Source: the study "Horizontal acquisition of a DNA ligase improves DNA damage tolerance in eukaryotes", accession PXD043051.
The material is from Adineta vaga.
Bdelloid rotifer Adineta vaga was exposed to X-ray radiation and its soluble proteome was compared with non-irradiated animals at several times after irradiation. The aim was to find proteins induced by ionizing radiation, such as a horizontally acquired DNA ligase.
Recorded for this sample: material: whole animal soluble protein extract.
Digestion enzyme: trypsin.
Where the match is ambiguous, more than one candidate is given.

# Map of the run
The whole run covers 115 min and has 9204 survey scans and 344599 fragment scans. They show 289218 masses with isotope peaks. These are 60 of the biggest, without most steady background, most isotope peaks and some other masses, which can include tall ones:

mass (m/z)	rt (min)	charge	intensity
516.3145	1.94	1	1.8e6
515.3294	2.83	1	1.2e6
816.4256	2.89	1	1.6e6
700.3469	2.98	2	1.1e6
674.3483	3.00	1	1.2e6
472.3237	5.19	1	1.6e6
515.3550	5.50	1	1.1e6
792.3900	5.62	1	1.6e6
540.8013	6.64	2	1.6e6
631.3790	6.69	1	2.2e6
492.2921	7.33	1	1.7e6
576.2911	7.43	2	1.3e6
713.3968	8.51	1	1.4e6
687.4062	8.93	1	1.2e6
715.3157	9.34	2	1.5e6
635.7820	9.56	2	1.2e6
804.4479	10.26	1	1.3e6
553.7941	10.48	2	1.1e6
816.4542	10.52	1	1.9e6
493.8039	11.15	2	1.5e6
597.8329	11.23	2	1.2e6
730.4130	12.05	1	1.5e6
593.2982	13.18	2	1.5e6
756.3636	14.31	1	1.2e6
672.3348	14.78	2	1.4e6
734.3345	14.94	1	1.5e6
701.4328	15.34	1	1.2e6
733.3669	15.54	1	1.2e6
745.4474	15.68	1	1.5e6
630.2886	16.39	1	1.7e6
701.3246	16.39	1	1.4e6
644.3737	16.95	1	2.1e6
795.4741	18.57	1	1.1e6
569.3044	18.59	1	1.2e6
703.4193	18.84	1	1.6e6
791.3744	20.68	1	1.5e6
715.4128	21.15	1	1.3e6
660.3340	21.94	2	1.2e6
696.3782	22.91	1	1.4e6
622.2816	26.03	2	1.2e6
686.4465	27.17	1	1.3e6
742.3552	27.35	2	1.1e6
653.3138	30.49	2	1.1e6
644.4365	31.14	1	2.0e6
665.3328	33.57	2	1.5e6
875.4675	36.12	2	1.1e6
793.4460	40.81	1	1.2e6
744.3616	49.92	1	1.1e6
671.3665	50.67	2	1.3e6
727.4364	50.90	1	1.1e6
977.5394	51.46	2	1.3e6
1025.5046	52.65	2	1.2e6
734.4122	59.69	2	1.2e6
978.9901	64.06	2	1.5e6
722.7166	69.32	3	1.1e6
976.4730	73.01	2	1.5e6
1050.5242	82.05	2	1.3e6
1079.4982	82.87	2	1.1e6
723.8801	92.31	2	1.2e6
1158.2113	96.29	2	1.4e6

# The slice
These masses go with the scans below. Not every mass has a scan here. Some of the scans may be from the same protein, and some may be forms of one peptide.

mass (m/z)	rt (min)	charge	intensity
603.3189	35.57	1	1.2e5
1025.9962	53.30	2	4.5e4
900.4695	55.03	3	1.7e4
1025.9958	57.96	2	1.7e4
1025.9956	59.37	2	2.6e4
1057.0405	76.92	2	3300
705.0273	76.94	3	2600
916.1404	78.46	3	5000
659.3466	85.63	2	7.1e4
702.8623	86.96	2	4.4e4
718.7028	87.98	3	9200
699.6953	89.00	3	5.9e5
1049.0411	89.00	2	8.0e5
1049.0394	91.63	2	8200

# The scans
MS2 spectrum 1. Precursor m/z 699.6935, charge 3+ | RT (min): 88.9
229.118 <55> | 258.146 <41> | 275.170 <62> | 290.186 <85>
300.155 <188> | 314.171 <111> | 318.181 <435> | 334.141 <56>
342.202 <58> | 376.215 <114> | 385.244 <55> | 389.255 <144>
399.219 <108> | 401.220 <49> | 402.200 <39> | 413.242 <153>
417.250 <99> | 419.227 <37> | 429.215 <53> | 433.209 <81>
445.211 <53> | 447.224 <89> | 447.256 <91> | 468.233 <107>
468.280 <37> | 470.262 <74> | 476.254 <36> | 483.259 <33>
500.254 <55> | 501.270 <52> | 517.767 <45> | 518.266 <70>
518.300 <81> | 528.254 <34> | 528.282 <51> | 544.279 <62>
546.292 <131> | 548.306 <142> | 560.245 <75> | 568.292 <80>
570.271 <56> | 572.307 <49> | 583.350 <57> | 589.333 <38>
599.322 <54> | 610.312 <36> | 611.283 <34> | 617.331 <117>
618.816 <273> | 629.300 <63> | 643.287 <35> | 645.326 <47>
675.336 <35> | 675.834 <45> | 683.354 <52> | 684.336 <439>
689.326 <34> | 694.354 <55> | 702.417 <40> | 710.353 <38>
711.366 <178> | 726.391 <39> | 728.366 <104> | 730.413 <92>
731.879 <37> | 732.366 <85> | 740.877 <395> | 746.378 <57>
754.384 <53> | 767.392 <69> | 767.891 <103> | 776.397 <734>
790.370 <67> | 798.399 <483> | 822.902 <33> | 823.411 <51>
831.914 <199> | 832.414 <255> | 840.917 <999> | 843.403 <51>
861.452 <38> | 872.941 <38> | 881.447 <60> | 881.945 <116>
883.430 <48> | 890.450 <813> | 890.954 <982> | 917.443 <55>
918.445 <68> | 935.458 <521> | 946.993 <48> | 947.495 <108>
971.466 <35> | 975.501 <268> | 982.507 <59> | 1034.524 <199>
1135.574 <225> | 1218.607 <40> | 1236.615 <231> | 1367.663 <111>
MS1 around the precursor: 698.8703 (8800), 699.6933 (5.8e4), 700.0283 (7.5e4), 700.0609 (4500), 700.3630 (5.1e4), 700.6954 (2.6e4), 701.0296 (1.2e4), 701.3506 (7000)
Likeliest peptide: FGIVEALMTTVHSYTATQK, 99%
Peaks accounted for:
  840.92 y15^2+
  890.95 y16^2+ iso1
  890.45 y16^2+
  776.40 y14^2+
  935.46 y8
  798.40 y7
  684.34 y12^2+
  318.18 b3
  740.88 y13^2+
  618.82 y11^2+
  975.50 y18^2+
  832.41 y15-H2O^2+ iso1
  1236.62 y11
  1135.57 y10
  1034.52 y9
  831.91 y15-H2O^2+
  300.16 int. VEA
  711.37 y6
  413.24 int. IVEA
  389.26 a4
  548.31 y5
  546.29 b5
  617.33 b6
  881.95 y16-NH3^2+
  376.22 y3
  1367.66 y12
  314.17 int. EAL
  468.23 y8^2+
  767.89 y14-NH3^2+
  417.25 b4
  730.41 b7
  447.26 y4
  447.22 int. LMTT
  290.19 a3
  732.37 y13-NH3^2+
  433.21 int. MTTV
  518.30 a5
  568.29 y10^2+
  767.39 y14-H2O^2+
  275.17 y2
  881.45 y16-H2O^2+
  342.20 int. IVE
  334.14 int. MTT
  917.44 y8-H2O
  229.12 int. VE
  599.32 b6-H2O
  445.21 int. EALM
  528.28 b5-H2O
  946.99 y17^2+
  517.77 y9^2+
  675.83 y12-H2O^2+ iso1
  258.15 y2-NH3
  702.42 a7
  1218.61 y11-H2O
  402.20 int. TATQ
  861.45 b8
  589.33 a6
  731.88 y13-H2O^2+
  675.34 y12-H2O^2+

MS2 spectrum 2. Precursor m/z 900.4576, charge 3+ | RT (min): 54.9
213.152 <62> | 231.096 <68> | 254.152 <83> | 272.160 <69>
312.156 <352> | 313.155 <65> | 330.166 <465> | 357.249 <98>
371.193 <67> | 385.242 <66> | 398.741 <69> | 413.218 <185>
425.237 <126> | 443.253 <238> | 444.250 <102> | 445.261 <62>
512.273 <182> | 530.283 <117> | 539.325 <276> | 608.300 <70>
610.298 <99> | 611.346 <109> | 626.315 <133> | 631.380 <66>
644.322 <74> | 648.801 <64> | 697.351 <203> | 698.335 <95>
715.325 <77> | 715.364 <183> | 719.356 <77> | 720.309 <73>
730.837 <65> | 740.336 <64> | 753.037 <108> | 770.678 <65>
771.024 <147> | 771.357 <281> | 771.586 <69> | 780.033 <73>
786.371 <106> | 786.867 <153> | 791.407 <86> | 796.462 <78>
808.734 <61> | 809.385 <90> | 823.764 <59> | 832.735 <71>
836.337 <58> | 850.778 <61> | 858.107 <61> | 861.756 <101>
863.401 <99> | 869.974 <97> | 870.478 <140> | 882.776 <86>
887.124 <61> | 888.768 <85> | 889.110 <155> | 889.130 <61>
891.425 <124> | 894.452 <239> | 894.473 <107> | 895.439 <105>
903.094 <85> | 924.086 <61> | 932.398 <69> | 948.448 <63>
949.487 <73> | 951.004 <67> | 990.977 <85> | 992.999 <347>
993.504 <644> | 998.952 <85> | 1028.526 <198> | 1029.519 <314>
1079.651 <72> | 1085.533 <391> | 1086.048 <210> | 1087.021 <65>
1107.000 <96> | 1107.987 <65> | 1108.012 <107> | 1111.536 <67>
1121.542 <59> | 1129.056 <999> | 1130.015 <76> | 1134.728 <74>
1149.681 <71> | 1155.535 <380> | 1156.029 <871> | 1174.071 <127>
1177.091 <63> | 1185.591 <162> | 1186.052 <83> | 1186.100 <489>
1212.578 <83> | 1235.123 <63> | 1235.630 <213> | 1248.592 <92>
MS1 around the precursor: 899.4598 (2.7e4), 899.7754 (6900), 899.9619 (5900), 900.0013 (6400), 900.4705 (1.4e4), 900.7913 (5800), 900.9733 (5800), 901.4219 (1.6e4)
Likeliest peptide: ETVLSNASC(cam)TTNC(cam)LAPLAK(cam)VVHEK, 90%
Peaks accounted for:
  1129.06 y20^2+
  993.50 y17^2+ iso1
  330.17 b3
  1085.53 y19^2+
  312.16 b3-H2O
  993.00 y17^2+
  539.33 y9^2+
  894.45 prec-H2O^3+
  443.25 b4
  1086.05 b20-NH3^2+
  697.35 b7-H2O
  1028.53 y18^2+
  413.22 y3
  715.36 b7
  512.27 y4
  1185.59 y21^2+
  626.32 b6-H2O
  425.24 b4-H2O
  530.28 b5
  611.35 y5
  698.34 b7-NH3
  796.46 y6
  644.32 b6
  949.49 y16^2+
  398.74 y6^2+
  231.10 b2
  631.38 y11^2+
  1177.09 y21-NH3^2+
  1235.12 y22^2+

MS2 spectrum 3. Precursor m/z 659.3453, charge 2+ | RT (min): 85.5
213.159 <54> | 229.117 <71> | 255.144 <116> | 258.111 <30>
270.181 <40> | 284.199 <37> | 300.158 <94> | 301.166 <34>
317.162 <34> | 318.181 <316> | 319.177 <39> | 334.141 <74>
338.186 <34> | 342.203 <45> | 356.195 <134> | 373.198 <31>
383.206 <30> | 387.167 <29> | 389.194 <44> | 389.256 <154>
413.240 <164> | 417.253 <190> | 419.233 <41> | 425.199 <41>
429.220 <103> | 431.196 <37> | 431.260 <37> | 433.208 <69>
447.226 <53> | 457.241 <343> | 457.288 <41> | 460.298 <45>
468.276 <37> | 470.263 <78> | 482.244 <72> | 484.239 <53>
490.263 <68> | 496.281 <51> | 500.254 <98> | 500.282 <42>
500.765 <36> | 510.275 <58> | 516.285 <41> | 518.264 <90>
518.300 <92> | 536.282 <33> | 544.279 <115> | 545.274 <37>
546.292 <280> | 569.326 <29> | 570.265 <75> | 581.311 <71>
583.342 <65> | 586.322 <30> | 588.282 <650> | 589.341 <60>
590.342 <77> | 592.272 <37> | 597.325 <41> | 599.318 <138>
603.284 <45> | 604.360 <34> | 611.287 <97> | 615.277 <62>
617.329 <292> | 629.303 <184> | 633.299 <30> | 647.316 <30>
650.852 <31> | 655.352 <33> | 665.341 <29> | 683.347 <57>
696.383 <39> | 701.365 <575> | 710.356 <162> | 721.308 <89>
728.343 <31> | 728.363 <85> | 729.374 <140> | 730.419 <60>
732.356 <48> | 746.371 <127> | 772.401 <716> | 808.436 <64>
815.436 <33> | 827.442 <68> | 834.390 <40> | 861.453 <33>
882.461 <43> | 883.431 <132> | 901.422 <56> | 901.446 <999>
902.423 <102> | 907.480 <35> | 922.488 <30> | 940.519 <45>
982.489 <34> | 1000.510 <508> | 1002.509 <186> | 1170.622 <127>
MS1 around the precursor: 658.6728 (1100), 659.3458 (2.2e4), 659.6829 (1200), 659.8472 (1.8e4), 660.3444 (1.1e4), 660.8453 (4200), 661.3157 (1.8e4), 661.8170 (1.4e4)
Against scan 1, the neutral mass is about 779.38 Da lighter. Shared peaks include scan 1's b3, b4, b5, b6, b7 and b8. Shifted by that mass, divided by the ion's charge: scan 1's y9 to 255.14 (y2 here), y10 to 356.20 (y3 here), y11 to 457.24 (y4 here), y12 to 588.28 (y5 here), y16^2+ to 500.77 (y9^2+ here).
Likeliest peptide: FGIVEALMTTVH, 99%
Peaks accounted for:
  901.45 y8
  772.40 y7
  588.28 y5
  701.37 y6
  1000.51 y9
  457.24 y4
  318.18 b3
  617.33 b6
  546.29 b5
  417.25 b4
  413.24 int. IVEA
  389.26 a4
  599.32 b6-H2O
  356.20 y3
  883.43 y8-H2O
  1170.62 y11
  255.14 y2
  300.16 int. VEA
  518.30 a5
  570.27 y5-H2O
  334.14 int. MTT
  229.12 int. VE
  433.21 int. MTTV
  730.42 b7
  683.35 y6-H2O
  213.16 int. IV
  447.23 int. LMTT
  342.20 int. IVE
  270.18 int. GIV
  500.77 y9^2+
  982.49 y9-H2O
  338.19 y3-H2O
  861.45 b8

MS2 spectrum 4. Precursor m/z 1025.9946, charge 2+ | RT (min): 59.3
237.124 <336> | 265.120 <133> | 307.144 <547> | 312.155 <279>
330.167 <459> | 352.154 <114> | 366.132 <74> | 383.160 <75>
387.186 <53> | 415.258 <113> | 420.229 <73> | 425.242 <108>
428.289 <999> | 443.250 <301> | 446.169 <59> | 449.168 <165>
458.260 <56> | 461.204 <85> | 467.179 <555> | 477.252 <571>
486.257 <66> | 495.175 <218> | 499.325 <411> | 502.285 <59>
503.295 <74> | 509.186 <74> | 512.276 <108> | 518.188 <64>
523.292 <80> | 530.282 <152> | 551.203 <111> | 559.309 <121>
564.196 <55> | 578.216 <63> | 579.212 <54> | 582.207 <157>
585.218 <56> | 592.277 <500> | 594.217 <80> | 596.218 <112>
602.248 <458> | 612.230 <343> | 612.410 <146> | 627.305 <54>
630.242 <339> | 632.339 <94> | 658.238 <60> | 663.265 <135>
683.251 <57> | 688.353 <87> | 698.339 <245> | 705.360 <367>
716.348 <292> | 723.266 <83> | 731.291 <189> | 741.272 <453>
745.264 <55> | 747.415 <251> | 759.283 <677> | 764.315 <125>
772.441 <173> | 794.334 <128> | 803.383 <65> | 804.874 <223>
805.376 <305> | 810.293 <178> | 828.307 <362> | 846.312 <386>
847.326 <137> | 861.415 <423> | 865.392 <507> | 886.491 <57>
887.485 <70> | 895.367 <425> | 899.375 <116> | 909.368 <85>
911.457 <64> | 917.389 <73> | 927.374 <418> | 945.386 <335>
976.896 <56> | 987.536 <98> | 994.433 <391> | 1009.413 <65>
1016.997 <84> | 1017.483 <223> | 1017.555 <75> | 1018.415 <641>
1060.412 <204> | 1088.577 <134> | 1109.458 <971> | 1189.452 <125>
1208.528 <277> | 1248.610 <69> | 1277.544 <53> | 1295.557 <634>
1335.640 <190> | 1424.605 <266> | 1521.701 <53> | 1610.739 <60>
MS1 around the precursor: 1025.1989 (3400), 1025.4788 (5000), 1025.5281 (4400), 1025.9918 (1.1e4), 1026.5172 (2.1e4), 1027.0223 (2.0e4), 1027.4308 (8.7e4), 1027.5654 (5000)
Compared with scan 2, this peptide measures about 648.38 Da lighter. Shared peaks include that scan's b3, b4 and b5. Moved by the same mass, divided by the ion's charge: scan 2's y20^2+ to 804.87 (y15^2+ here), y21^2+ to 861.42 (y16^2+ here).
Likeliest peptide: ETVLSN(deam)ASC(cam)TTNC(cam)LAPLAK, 98%
Peaks accounted for:
  428.29 y4
  330.17 b3
  861.42 y16^2+
  499.33 y5
  805.38 y15^2+ iso1
  443.25 b4
  716.35 b7
  312.16 b3-H2O
  698.34 b7-H2O
  1017.48 prec-NH3^2+
  804.87 y15^2+
  1335.64 y12
  772.44 y7
  530.28 b5
  612.41 y6
  1088.58 y10
  415.26 a4
  425.24 b4-H2O
  512.28 b5-H2O
  987.54 y9
  688.35 a7
  1017.00 prec-H2O^2+
  1248.61 y11
  803.38 b8
  502.29 a5
  886.49 y8
  627.31 b6-H2O
  387.19 int. LSN(deam)A
  1521.70 y14

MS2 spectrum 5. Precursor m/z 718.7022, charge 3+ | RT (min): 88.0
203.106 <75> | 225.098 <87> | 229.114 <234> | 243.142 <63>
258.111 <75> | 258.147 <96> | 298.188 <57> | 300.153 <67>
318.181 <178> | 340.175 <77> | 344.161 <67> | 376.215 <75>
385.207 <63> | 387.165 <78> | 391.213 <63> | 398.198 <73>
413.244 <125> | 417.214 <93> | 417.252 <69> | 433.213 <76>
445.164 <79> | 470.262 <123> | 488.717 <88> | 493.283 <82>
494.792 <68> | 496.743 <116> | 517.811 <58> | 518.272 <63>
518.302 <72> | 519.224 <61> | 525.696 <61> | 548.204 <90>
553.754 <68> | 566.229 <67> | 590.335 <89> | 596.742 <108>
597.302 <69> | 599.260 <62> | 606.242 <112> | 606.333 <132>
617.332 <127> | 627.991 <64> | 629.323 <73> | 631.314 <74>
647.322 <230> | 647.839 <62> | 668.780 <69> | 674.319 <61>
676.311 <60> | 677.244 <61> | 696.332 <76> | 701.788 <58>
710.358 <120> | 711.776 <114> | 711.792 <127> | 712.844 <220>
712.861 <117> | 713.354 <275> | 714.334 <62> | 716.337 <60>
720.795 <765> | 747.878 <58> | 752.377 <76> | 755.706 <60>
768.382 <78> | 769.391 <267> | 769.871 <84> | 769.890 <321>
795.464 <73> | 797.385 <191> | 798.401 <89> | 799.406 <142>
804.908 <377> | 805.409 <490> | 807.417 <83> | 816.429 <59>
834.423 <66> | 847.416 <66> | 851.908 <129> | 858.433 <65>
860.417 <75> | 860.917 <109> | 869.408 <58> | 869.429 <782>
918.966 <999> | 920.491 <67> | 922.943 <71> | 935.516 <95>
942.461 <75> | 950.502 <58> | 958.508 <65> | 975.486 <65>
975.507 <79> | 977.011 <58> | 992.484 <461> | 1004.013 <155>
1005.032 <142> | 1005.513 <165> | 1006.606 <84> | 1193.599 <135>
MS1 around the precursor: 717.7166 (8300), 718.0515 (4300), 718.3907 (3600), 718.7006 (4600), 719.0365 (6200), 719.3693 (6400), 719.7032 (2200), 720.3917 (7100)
Against scan 1, this peptide measures about 57.03 Da heavier. The peaks in common include scan 1's b3, b4, b6, y3 and y7. Shifted by that mass, divided by the ion's charge: that scan's y8 to 992.48, y8^2+ to 496.74, y11^2+ to 647.32, y12^2+ to 712.84, y13^2+ to 769.39.
Likeliest peptide: FGIVEALMTTVH(cam)SYTATQK, 75%
Peaks accounted for:
  918.97 y16^2+
  869.43 y15^2+
  805.41 y14^2+ iso1
  992.48 y8
  804.91 y14^2+
  769.89 y13^2+ iso1
  713.35 b13-H2O^2+
  769.39 y13^2+
  647.32 y11^2+
  712.84 y12^2+
  318.18 b3
  1004.01 y18^2+
  617.33 b6
  496.74 y8^2+
  860.92 y15-NH3^2+
  258.15 y2-NH3
  798.40 y7
  975.51 y17^2+
  433.21 int. MTTV
  376.22 y3
  860.42 y15-H2O^2+
  417.25 b4
  300.15 int. VEA

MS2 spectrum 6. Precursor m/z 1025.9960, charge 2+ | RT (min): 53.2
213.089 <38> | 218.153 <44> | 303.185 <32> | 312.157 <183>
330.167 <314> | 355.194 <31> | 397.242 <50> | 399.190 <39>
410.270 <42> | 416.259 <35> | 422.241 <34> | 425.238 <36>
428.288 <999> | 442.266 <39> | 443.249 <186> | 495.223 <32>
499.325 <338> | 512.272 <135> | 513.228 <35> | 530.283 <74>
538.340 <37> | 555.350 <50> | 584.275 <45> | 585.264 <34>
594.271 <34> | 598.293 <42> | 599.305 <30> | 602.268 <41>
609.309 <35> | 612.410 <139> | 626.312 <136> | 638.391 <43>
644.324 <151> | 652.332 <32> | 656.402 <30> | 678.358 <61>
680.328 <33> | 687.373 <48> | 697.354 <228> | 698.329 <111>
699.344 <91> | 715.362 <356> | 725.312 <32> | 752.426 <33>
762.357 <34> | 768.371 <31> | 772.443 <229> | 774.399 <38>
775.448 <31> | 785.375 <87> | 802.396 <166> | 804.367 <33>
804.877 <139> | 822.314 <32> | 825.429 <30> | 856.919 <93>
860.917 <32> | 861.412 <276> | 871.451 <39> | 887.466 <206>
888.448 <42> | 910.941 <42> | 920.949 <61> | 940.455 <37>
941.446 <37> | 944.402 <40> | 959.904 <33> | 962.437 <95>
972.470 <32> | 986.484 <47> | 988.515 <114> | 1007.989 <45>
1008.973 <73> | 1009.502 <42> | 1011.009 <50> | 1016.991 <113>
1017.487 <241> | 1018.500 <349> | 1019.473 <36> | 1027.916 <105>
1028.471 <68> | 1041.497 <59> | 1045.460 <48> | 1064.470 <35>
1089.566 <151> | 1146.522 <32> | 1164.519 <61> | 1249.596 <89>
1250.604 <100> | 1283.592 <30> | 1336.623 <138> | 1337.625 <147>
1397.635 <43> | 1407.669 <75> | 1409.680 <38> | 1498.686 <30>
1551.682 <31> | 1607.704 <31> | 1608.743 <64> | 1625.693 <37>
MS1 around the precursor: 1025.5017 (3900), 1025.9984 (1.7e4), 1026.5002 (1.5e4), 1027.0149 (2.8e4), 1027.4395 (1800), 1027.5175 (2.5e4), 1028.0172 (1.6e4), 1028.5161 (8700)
The same precursor as scan 4, but 6 min earlier. A modification may sit on another residue here, which would move the fragments between the two sites. Shared peaks include that scan's b4, b5, y4, y5, y6, y7, y15^2+ and y16^2+.
Likeliest peptide: ETVLSNASC(cam)TTN(deam)C(cam)LAPLAK, 99%
Peaks accounted for:
  428.29 y4
  715.36 b7
  499.33 y5
  330.17 b3
  861.41 y16^2+
  1017.49 prec-NH3^2+
  772.44 y7
  697.35 b7-H2O
  887.47 y8
  443.25 b4
  312.16 b3-H2O
  802.40 b8
  644.32 b6
  1089.57 y10
  1337.63 y12 iso1
  612.41 y6
  804.88 y15^2+
  1336.62 y12
  626.31 b6-H2O
  512.27 b5-H2O
  988.52 y9
  1016.99 prec-H2O^2+
  698.33 b7-NH3
  1250.60 y11 iso1
  962.44 b9
  1249.60 y11
  785.38 b8-NH3
  1407.67 y13
  530.28 b5
  1608.74 y15
  1164.52 b11
  1045.46 b10-H2O
  687.37 a7
  218.15 y2
  910.94 y17^2+
  944.40 b9-H2O
  213.09 b2-H2O
  774.40 a8
  425.24 b4-H2O
  1146.52 b11-H2O

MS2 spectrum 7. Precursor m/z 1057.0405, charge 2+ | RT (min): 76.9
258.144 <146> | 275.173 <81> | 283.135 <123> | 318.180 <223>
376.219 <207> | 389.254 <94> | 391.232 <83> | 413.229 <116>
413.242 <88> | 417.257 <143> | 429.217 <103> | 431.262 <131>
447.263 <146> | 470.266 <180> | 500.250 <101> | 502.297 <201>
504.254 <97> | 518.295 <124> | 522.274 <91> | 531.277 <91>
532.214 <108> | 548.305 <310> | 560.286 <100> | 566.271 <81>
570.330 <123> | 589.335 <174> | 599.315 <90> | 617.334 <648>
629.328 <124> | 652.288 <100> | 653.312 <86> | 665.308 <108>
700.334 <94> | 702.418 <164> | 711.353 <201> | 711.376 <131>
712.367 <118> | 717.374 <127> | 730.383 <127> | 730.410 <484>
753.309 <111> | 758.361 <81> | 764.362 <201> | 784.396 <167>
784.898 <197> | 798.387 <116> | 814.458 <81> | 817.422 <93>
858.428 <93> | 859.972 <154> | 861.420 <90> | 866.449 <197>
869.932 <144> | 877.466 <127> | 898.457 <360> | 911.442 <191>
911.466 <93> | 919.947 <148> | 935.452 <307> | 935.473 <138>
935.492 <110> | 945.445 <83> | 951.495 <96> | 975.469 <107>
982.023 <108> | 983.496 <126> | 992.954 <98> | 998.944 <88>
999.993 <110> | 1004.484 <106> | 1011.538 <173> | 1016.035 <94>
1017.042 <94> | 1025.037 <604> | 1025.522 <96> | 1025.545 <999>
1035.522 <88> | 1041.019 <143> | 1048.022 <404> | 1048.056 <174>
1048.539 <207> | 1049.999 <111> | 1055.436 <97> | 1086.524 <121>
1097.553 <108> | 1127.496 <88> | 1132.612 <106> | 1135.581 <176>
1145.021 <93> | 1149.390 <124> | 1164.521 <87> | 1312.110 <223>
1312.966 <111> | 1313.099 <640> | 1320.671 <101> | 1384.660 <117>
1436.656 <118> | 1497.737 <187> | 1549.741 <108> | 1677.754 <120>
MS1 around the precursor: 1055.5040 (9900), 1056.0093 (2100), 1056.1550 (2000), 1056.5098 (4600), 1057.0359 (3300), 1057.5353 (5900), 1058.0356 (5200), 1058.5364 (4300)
Against scan 1, the neutral mass is about 16.01 Da heavier. Recurring here: scan 1's y2, y3, y4, y5, y6, y7, y8 and y10. Moved by the same mass, divided by the ion's charge: scan 1's b8 to 877.47, y14^2+ to 784.40, y16^2+ to 898.46, y18^2+ to 983.50.
Likeliest peptide: FGIVEALM(ox)TTVHSYTATQK, 99%
Peaks accounted for:
  1025.55 prec-CH4SO^2+ iso1
  617.33 b6
  1025.04 prec-CH4SO^2+
  730.41 b7
  1048.02 prec-H2O^2+
  898.46 y16^2+
  548.31 y5
  935.45 y8
  318.18 b3
  376.22 y3
  1048.54 prec-NH3^2+
  784.90 y14^2+ iso1
  866.45 y16-CH4SO^2+
  1135.58 y10
  589.34 a6
  784.40 y14^2+
  702.42 a7
  919.95 b17^2+
  258.14 y2-NH3
  447.26 y4
  417.26 b4
  711.38 y6
  877.47 b8
  983.50 y18^2+
  798.39 y7
  1549.74 y14-H2O
  975.47 b18-NH3^2+
  389.25 a4
  531.28 y5-NH3
  599.32 b6-H2O
  413.24 int. IVEA
  275.17 y2

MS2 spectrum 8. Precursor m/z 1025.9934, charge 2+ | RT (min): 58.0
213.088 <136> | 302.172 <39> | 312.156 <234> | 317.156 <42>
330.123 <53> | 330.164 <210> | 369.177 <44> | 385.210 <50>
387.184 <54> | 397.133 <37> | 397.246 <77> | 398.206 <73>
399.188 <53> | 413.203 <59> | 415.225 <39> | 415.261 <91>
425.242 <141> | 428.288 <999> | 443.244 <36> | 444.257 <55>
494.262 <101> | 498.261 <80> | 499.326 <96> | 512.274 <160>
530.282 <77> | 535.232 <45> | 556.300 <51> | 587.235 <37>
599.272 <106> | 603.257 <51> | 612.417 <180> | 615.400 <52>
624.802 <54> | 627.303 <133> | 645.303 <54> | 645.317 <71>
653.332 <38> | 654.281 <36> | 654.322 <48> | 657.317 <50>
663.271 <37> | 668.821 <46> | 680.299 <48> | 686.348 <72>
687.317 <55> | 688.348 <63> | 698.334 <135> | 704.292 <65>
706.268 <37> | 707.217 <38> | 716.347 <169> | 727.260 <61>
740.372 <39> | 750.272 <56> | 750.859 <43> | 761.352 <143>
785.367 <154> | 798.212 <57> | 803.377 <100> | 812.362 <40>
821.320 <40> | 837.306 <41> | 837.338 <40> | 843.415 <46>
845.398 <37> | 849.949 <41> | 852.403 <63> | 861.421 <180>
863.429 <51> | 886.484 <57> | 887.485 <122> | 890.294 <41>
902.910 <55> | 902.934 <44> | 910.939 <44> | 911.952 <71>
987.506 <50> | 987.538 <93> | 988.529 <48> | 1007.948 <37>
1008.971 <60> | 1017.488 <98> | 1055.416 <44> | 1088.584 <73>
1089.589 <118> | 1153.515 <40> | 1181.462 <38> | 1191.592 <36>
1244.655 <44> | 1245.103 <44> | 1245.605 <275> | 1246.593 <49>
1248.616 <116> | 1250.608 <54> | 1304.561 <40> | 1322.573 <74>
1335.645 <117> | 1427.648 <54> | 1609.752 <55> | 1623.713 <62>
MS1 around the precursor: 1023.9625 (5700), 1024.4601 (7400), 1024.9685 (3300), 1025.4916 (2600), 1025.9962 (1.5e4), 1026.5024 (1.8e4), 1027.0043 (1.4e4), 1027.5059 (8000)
The same precursor as scan 4. Shared peaks include that scan's y5, y6, y8, y9, y10, y11, y12 and y16^2+.
Likeliest peptide: ETVLSN(deam)ASC(cam)TTNC(cam)LAPLAK, 99%
Peaks accounted for:
  428.29 y4
  312.16 b3-H2O
  330.16 b3
  612.42 y6
  861.42 y16^2+
  716.35 b7
  512.27 b5-H2O
  785.37 b8-H2O
  761.35 y14^2+
  425.24 b4-H2O
  213.09 b2-H2O
  698.33 b7-H2O
  627.30 b6-H2O
  1335.65 y12
  1248.62 y11
  494.26 y9^2+
  803.38 b8
  1017.49 prec-NH3^2+
  499.33 y5
  987.54 y9
  530.28 b5
  1088.58 y10
  688.35 a7
  852.40 y16-H2O^2+
  1623.71 b15
  886.48 y8
  624.80 y11^2+
  645.30 b6
  910.94 y17^2+
  302.17 a3
  443.24 b4

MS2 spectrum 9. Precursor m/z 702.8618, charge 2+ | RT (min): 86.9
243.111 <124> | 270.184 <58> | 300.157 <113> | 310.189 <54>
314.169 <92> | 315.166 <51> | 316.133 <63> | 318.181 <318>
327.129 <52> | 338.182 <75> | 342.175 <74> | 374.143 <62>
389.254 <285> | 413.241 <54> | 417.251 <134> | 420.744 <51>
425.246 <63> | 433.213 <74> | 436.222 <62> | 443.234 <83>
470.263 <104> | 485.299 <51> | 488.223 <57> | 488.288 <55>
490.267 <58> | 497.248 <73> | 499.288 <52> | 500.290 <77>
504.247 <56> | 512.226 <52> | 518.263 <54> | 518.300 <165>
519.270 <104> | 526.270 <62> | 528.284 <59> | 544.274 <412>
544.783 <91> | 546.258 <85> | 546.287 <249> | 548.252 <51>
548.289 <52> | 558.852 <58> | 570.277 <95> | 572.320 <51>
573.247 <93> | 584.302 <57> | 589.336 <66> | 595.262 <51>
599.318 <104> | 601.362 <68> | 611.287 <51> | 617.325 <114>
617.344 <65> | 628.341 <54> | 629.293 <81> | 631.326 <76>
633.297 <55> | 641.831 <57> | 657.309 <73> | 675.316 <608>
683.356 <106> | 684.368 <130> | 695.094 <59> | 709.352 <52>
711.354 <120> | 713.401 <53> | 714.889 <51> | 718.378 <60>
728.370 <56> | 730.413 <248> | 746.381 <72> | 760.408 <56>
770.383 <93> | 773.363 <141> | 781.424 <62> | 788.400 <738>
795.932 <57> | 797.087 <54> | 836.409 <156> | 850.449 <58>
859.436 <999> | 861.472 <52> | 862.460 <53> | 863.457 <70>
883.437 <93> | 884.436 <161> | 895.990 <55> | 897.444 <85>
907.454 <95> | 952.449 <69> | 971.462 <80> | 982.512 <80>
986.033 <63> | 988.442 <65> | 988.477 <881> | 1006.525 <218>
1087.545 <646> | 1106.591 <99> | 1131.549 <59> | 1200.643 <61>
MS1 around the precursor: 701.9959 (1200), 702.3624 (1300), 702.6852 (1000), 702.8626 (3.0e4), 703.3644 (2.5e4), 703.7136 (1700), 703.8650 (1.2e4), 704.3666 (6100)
Against scan 3, the neutral mass is about 87.03 Da heavier. Recurring here: scan 3's b3, b4, b5, b6 and b7. Moved by the same mass: scan 3's y2 to 342.18 (y3 here), y4 to 544.27 (y5 here), y5 to 675.32 (y6 here), y6 to 788.40 (y7 here), y7 to 859.44 (y8 here).
Likeliest peptide: FGIVEALMTTVHS, 99%
Peaks accounted for:
  859.44 y8
  988.48 y9
  788.40 y7
  1087.55 y10
  675.32 y6
  544.27 y5
  318.18 b3
  389.25 a4
  546.29 b5
  730.41 b7
  518.30 a5
  417.25 b4
  243.11 y2
  617.33 b6
  300.16 int. VEA
  599.32 b6-H2O
  770.38 y7-H2O
  314.17 int. EAL
  338.18 int. TVH
  433.21 int. MTTV
  342.18 y3
  657.31 y6-H2O
  589.34 a6
  526.27 y5-H2O
  1200.64 y11
  528.28 b5-H2O
  270.18 int. GIV
  413.24 int. IVEA

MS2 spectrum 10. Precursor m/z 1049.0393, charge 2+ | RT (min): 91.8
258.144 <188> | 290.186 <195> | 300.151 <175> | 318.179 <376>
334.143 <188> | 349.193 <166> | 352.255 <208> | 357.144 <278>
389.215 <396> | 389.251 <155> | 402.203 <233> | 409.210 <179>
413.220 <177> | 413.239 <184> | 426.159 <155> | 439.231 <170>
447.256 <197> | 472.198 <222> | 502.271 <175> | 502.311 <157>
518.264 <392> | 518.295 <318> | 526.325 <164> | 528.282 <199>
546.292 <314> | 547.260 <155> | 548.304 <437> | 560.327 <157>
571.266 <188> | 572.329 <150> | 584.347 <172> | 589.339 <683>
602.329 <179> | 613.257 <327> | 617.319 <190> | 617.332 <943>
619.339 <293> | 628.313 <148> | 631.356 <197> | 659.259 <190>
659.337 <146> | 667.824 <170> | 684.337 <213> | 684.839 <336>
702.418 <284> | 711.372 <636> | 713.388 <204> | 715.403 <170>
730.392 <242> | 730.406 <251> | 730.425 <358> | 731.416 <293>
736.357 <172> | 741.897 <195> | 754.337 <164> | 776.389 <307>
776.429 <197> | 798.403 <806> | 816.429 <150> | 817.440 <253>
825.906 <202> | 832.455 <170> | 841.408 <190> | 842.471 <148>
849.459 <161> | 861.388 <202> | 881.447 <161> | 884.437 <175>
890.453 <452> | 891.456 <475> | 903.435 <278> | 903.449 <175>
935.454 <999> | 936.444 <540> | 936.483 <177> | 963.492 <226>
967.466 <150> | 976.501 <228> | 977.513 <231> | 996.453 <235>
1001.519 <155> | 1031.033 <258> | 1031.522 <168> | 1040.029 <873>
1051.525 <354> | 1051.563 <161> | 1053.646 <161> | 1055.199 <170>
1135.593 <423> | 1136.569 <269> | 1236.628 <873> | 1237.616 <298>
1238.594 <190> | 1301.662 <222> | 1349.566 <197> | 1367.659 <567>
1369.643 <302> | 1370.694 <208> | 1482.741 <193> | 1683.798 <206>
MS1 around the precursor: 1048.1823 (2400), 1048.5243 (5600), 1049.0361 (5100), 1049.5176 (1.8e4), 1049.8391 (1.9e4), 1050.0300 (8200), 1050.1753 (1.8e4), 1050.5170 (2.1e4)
Same neutral mass as scan 1, in a different charge state, but 3 min later. The peaks in common include that scan's y7, y8, y10, y11, y12, y12^2+, y14^2+ and y16^2+.
Likeliest peptide: FGIVEALMTTVHSYTATQK, 99%
Peaks accounted for:
  935.45 y8
  617.33 b6
  1040.03 prec-H2O^2+
  1236.63 y11
  798.40 y7
  589.34 a6
  711.37 y6
  1367.66 y12
  890.45 y16^2+
  548.30 y5
  1135.59 y10
  318.18 b3
  684.84 b13-H2O^2+
  518.30 a5
  546.29 b5
  776.39 y14^2+
  702.42 a7
  730.41 b7
  684.34 y12^2+
  825.91 b15^2+
  528.28 b5-H2O
  447.26 y4
  290.19 a3
  258.14 y2-NH3
  334.14 int. MTT
  413.24 int. IVEA
  439.23 int. TTVH
  881.45 y16-H2O^2+
  967.47 b18-NH3^2+

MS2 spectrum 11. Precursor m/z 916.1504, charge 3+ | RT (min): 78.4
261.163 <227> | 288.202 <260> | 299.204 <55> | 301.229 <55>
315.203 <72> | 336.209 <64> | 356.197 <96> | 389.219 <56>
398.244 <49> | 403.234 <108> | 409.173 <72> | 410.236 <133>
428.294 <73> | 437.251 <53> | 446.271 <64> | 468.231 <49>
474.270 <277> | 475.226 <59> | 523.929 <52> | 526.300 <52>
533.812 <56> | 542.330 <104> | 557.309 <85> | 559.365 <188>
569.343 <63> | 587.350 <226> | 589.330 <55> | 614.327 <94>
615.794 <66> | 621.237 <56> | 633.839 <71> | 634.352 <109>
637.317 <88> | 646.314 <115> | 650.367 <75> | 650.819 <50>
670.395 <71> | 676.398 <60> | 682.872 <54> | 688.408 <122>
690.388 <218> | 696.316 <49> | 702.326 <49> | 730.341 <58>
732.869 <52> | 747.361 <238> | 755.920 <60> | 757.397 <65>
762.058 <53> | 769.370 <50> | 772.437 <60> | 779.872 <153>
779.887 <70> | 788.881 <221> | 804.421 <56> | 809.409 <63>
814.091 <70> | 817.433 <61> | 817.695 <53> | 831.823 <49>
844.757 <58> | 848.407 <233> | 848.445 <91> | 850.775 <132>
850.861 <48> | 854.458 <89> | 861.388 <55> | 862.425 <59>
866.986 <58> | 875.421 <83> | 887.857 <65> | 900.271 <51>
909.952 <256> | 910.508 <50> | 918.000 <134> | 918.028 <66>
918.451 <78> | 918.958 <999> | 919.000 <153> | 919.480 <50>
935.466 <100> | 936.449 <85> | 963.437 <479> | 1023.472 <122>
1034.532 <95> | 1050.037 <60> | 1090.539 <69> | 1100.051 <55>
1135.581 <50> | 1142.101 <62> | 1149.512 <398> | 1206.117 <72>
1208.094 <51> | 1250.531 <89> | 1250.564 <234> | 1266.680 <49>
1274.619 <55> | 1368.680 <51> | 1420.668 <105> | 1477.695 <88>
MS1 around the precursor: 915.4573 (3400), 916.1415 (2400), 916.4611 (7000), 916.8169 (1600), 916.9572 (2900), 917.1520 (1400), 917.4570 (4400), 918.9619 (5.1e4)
Likeliest peptide: VVHEK(cam)FGIVEALMTTVHSYTATQK, 35%
Peaks accounted for:
  690.39 b12^2+
  935.47 y8
  1034.53 y9
  848.45 b15-NH3^2+
  854.46 b7
  918.45 y8-NH3
  650.37 b5
  1206.12 y21^2+
  633.84 b11^2+
  336.21 b3
  1142.10 b20-NH3^2+
  755.92 b13^2+
  533.81 b9^2+
  804.42 y21^3+
  589.33 b10-H2O^2+
  1100.05 b19^2+
  1135.58 y10
  468.23 y8^2+
  1266.68 b11

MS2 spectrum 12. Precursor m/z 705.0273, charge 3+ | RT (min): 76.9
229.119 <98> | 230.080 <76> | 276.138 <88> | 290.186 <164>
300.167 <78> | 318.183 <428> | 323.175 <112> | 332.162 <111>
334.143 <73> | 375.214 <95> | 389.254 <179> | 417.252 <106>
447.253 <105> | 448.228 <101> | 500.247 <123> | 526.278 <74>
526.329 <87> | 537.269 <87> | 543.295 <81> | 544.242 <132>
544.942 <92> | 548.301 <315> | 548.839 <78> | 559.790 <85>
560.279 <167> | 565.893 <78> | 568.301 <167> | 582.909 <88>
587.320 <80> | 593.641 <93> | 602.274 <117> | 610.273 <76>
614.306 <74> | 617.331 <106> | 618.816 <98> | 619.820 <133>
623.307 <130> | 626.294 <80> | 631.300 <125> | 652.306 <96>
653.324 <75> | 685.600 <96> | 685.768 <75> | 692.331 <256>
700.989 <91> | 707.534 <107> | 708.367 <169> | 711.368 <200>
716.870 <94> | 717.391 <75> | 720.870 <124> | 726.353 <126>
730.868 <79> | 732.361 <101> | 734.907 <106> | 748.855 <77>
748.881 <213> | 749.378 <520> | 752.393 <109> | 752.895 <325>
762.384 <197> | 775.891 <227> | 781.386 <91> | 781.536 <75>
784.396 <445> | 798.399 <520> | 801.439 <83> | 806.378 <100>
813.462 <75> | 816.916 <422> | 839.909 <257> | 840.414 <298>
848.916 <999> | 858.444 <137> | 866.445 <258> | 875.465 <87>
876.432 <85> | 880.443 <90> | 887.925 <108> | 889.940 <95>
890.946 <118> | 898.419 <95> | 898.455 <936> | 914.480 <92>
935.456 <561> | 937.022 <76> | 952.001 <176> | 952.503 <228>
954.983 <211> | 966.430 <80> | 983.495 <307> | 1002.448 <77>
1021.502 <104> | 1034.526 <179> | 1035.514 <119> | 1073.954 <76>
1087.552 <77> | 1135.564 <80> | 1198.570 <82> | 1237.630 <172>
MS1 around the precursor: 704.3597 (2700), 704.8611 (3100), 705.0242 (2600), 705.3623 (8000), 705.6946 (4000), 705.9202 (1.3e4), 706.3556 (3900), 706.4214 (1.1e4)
Same neutral mass as scan 7, at another charge and at about the same time. Recurring here: scan 7's y5, y6, y7, y8, y10, y14^2+, y16^2+ and y18^2+.
Likeliest peptide: FGIVEALM(ox)TTVHSYTATQK, 99%
Peaks accounted for:
  848.92 y15^2+
  898.46 y16^2+
  935.46 y8
  798.40 y7
  784.40 y14^2+
  318.18 b3
  816.92 y15-CH4SO^2+
  548.30 y5
  983.50 y18^2+
  840.41 y15-NH3^2+
  866.45 y16-CH4SO^2+
  839.91 y15-H2O^2+
  692.33 y12^2+
  775.89 y14-NH3^2+
  748.88 y13^2+
  954.98 y17^2+
  711.37 y6
  389.25 a4
  1034.53 y9
  568.30 y10^2+
  290.19 a3
  332.16 int. ALM(ox)
  752.39 y14-CH4SO^2+
  417.25 b4
  617.33 b6
  447.25 y4
  229.12 int. VE
  618.82 y11^2+
  889.94 y16-NH3^2+
  781.39 y7-NH3
  1135.56 y10
  300.17 b3-H2O

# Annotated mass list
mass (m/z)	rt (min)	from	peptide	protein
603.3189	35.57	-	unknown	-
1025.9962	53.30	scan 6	ETVLSNASC(cam)TTN(deam)C(cam)LAPLAK	Glyceraldehyde-3-phosphate dehydrogenase (A0A814G483)
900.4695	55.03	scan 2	ETVLSNASC(cam)TTNC(cam)LAPLAK(cam)VVHEK	Glyceraldehyde-3-phosphate dehydrogenase (A0A814G483)
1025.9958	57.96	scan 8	ETVLSN(deam)ASC(cam)TTNC(cam)LAPLAK	Glyceraldehyde-3-phosphate dehydrogenase (A0A814G483)
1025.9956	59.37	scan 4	ETVLSN(deam)ASC(cam)TTNC(cam)LAPLAK	Glyceraldehyde-3-phosphate dehydrogenase (A0A814G483)
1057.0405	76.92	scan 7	FGIVEALM(ox)TTVHSYTATQK	Glyceraldehyde-3-phosphate dehydrogenase (A0A814G483)
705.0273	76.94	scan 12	FGIVEALM(ox)TTVHSYTATQK	Glyceraldehyde-3-phosphate dehydrogenase (A0A814G483)
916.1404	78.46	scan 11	VVHEK(cam)FGIVEALMTTVHSYTATQK (only a guess)	Glyceraldehyde-3-phosphate dehydrogenase (A0A814G483), if the peptide is right
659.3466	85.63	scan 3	FGIVEALMTTVH	Glyceraldehyde-3-phosphate dehydrogenase (A0A814G483)
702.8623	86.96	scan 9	FGIVEALMTTVHS	Glyceraldehyde-3-phosphate dehydrogenase (A0A814G483)
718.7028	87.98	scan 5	FGIVEALMTTVH(cam)SYTATQK (uncertain)	Glyceraldehyde-3-phosphate dehydrogenase (A0A814G483), if the peptide is right
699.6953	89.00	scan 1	FGIVEALMTTVHSYTATQK	Glyceraldehyde-3-phosphate dehydrogenase (A0A814G483)
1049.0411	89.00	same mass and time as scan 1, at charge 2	FGIVEALMTTVHSYTATQK	Glyceraldehyde-3-phosphate dehydrogenase (A0A814G483)
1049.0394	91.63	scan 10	FGIVEALMTTVHSYTATQK	Glyceraldehyde-3-phosphate dehydrogenase (A0A814G483)

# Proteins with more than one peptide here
- Scans 1, 2, 3, 4, 6, 7, 8, 9, 10 and 12: 5 peptides of Glyceraldehyde-3-phosphate dehydrogenase (EDS130_LOCUS20354, A0A814G483, Adineta ricciae). These scans cover residues 145-187 of its 339 residues. Scans 5 and 11 may belong here too.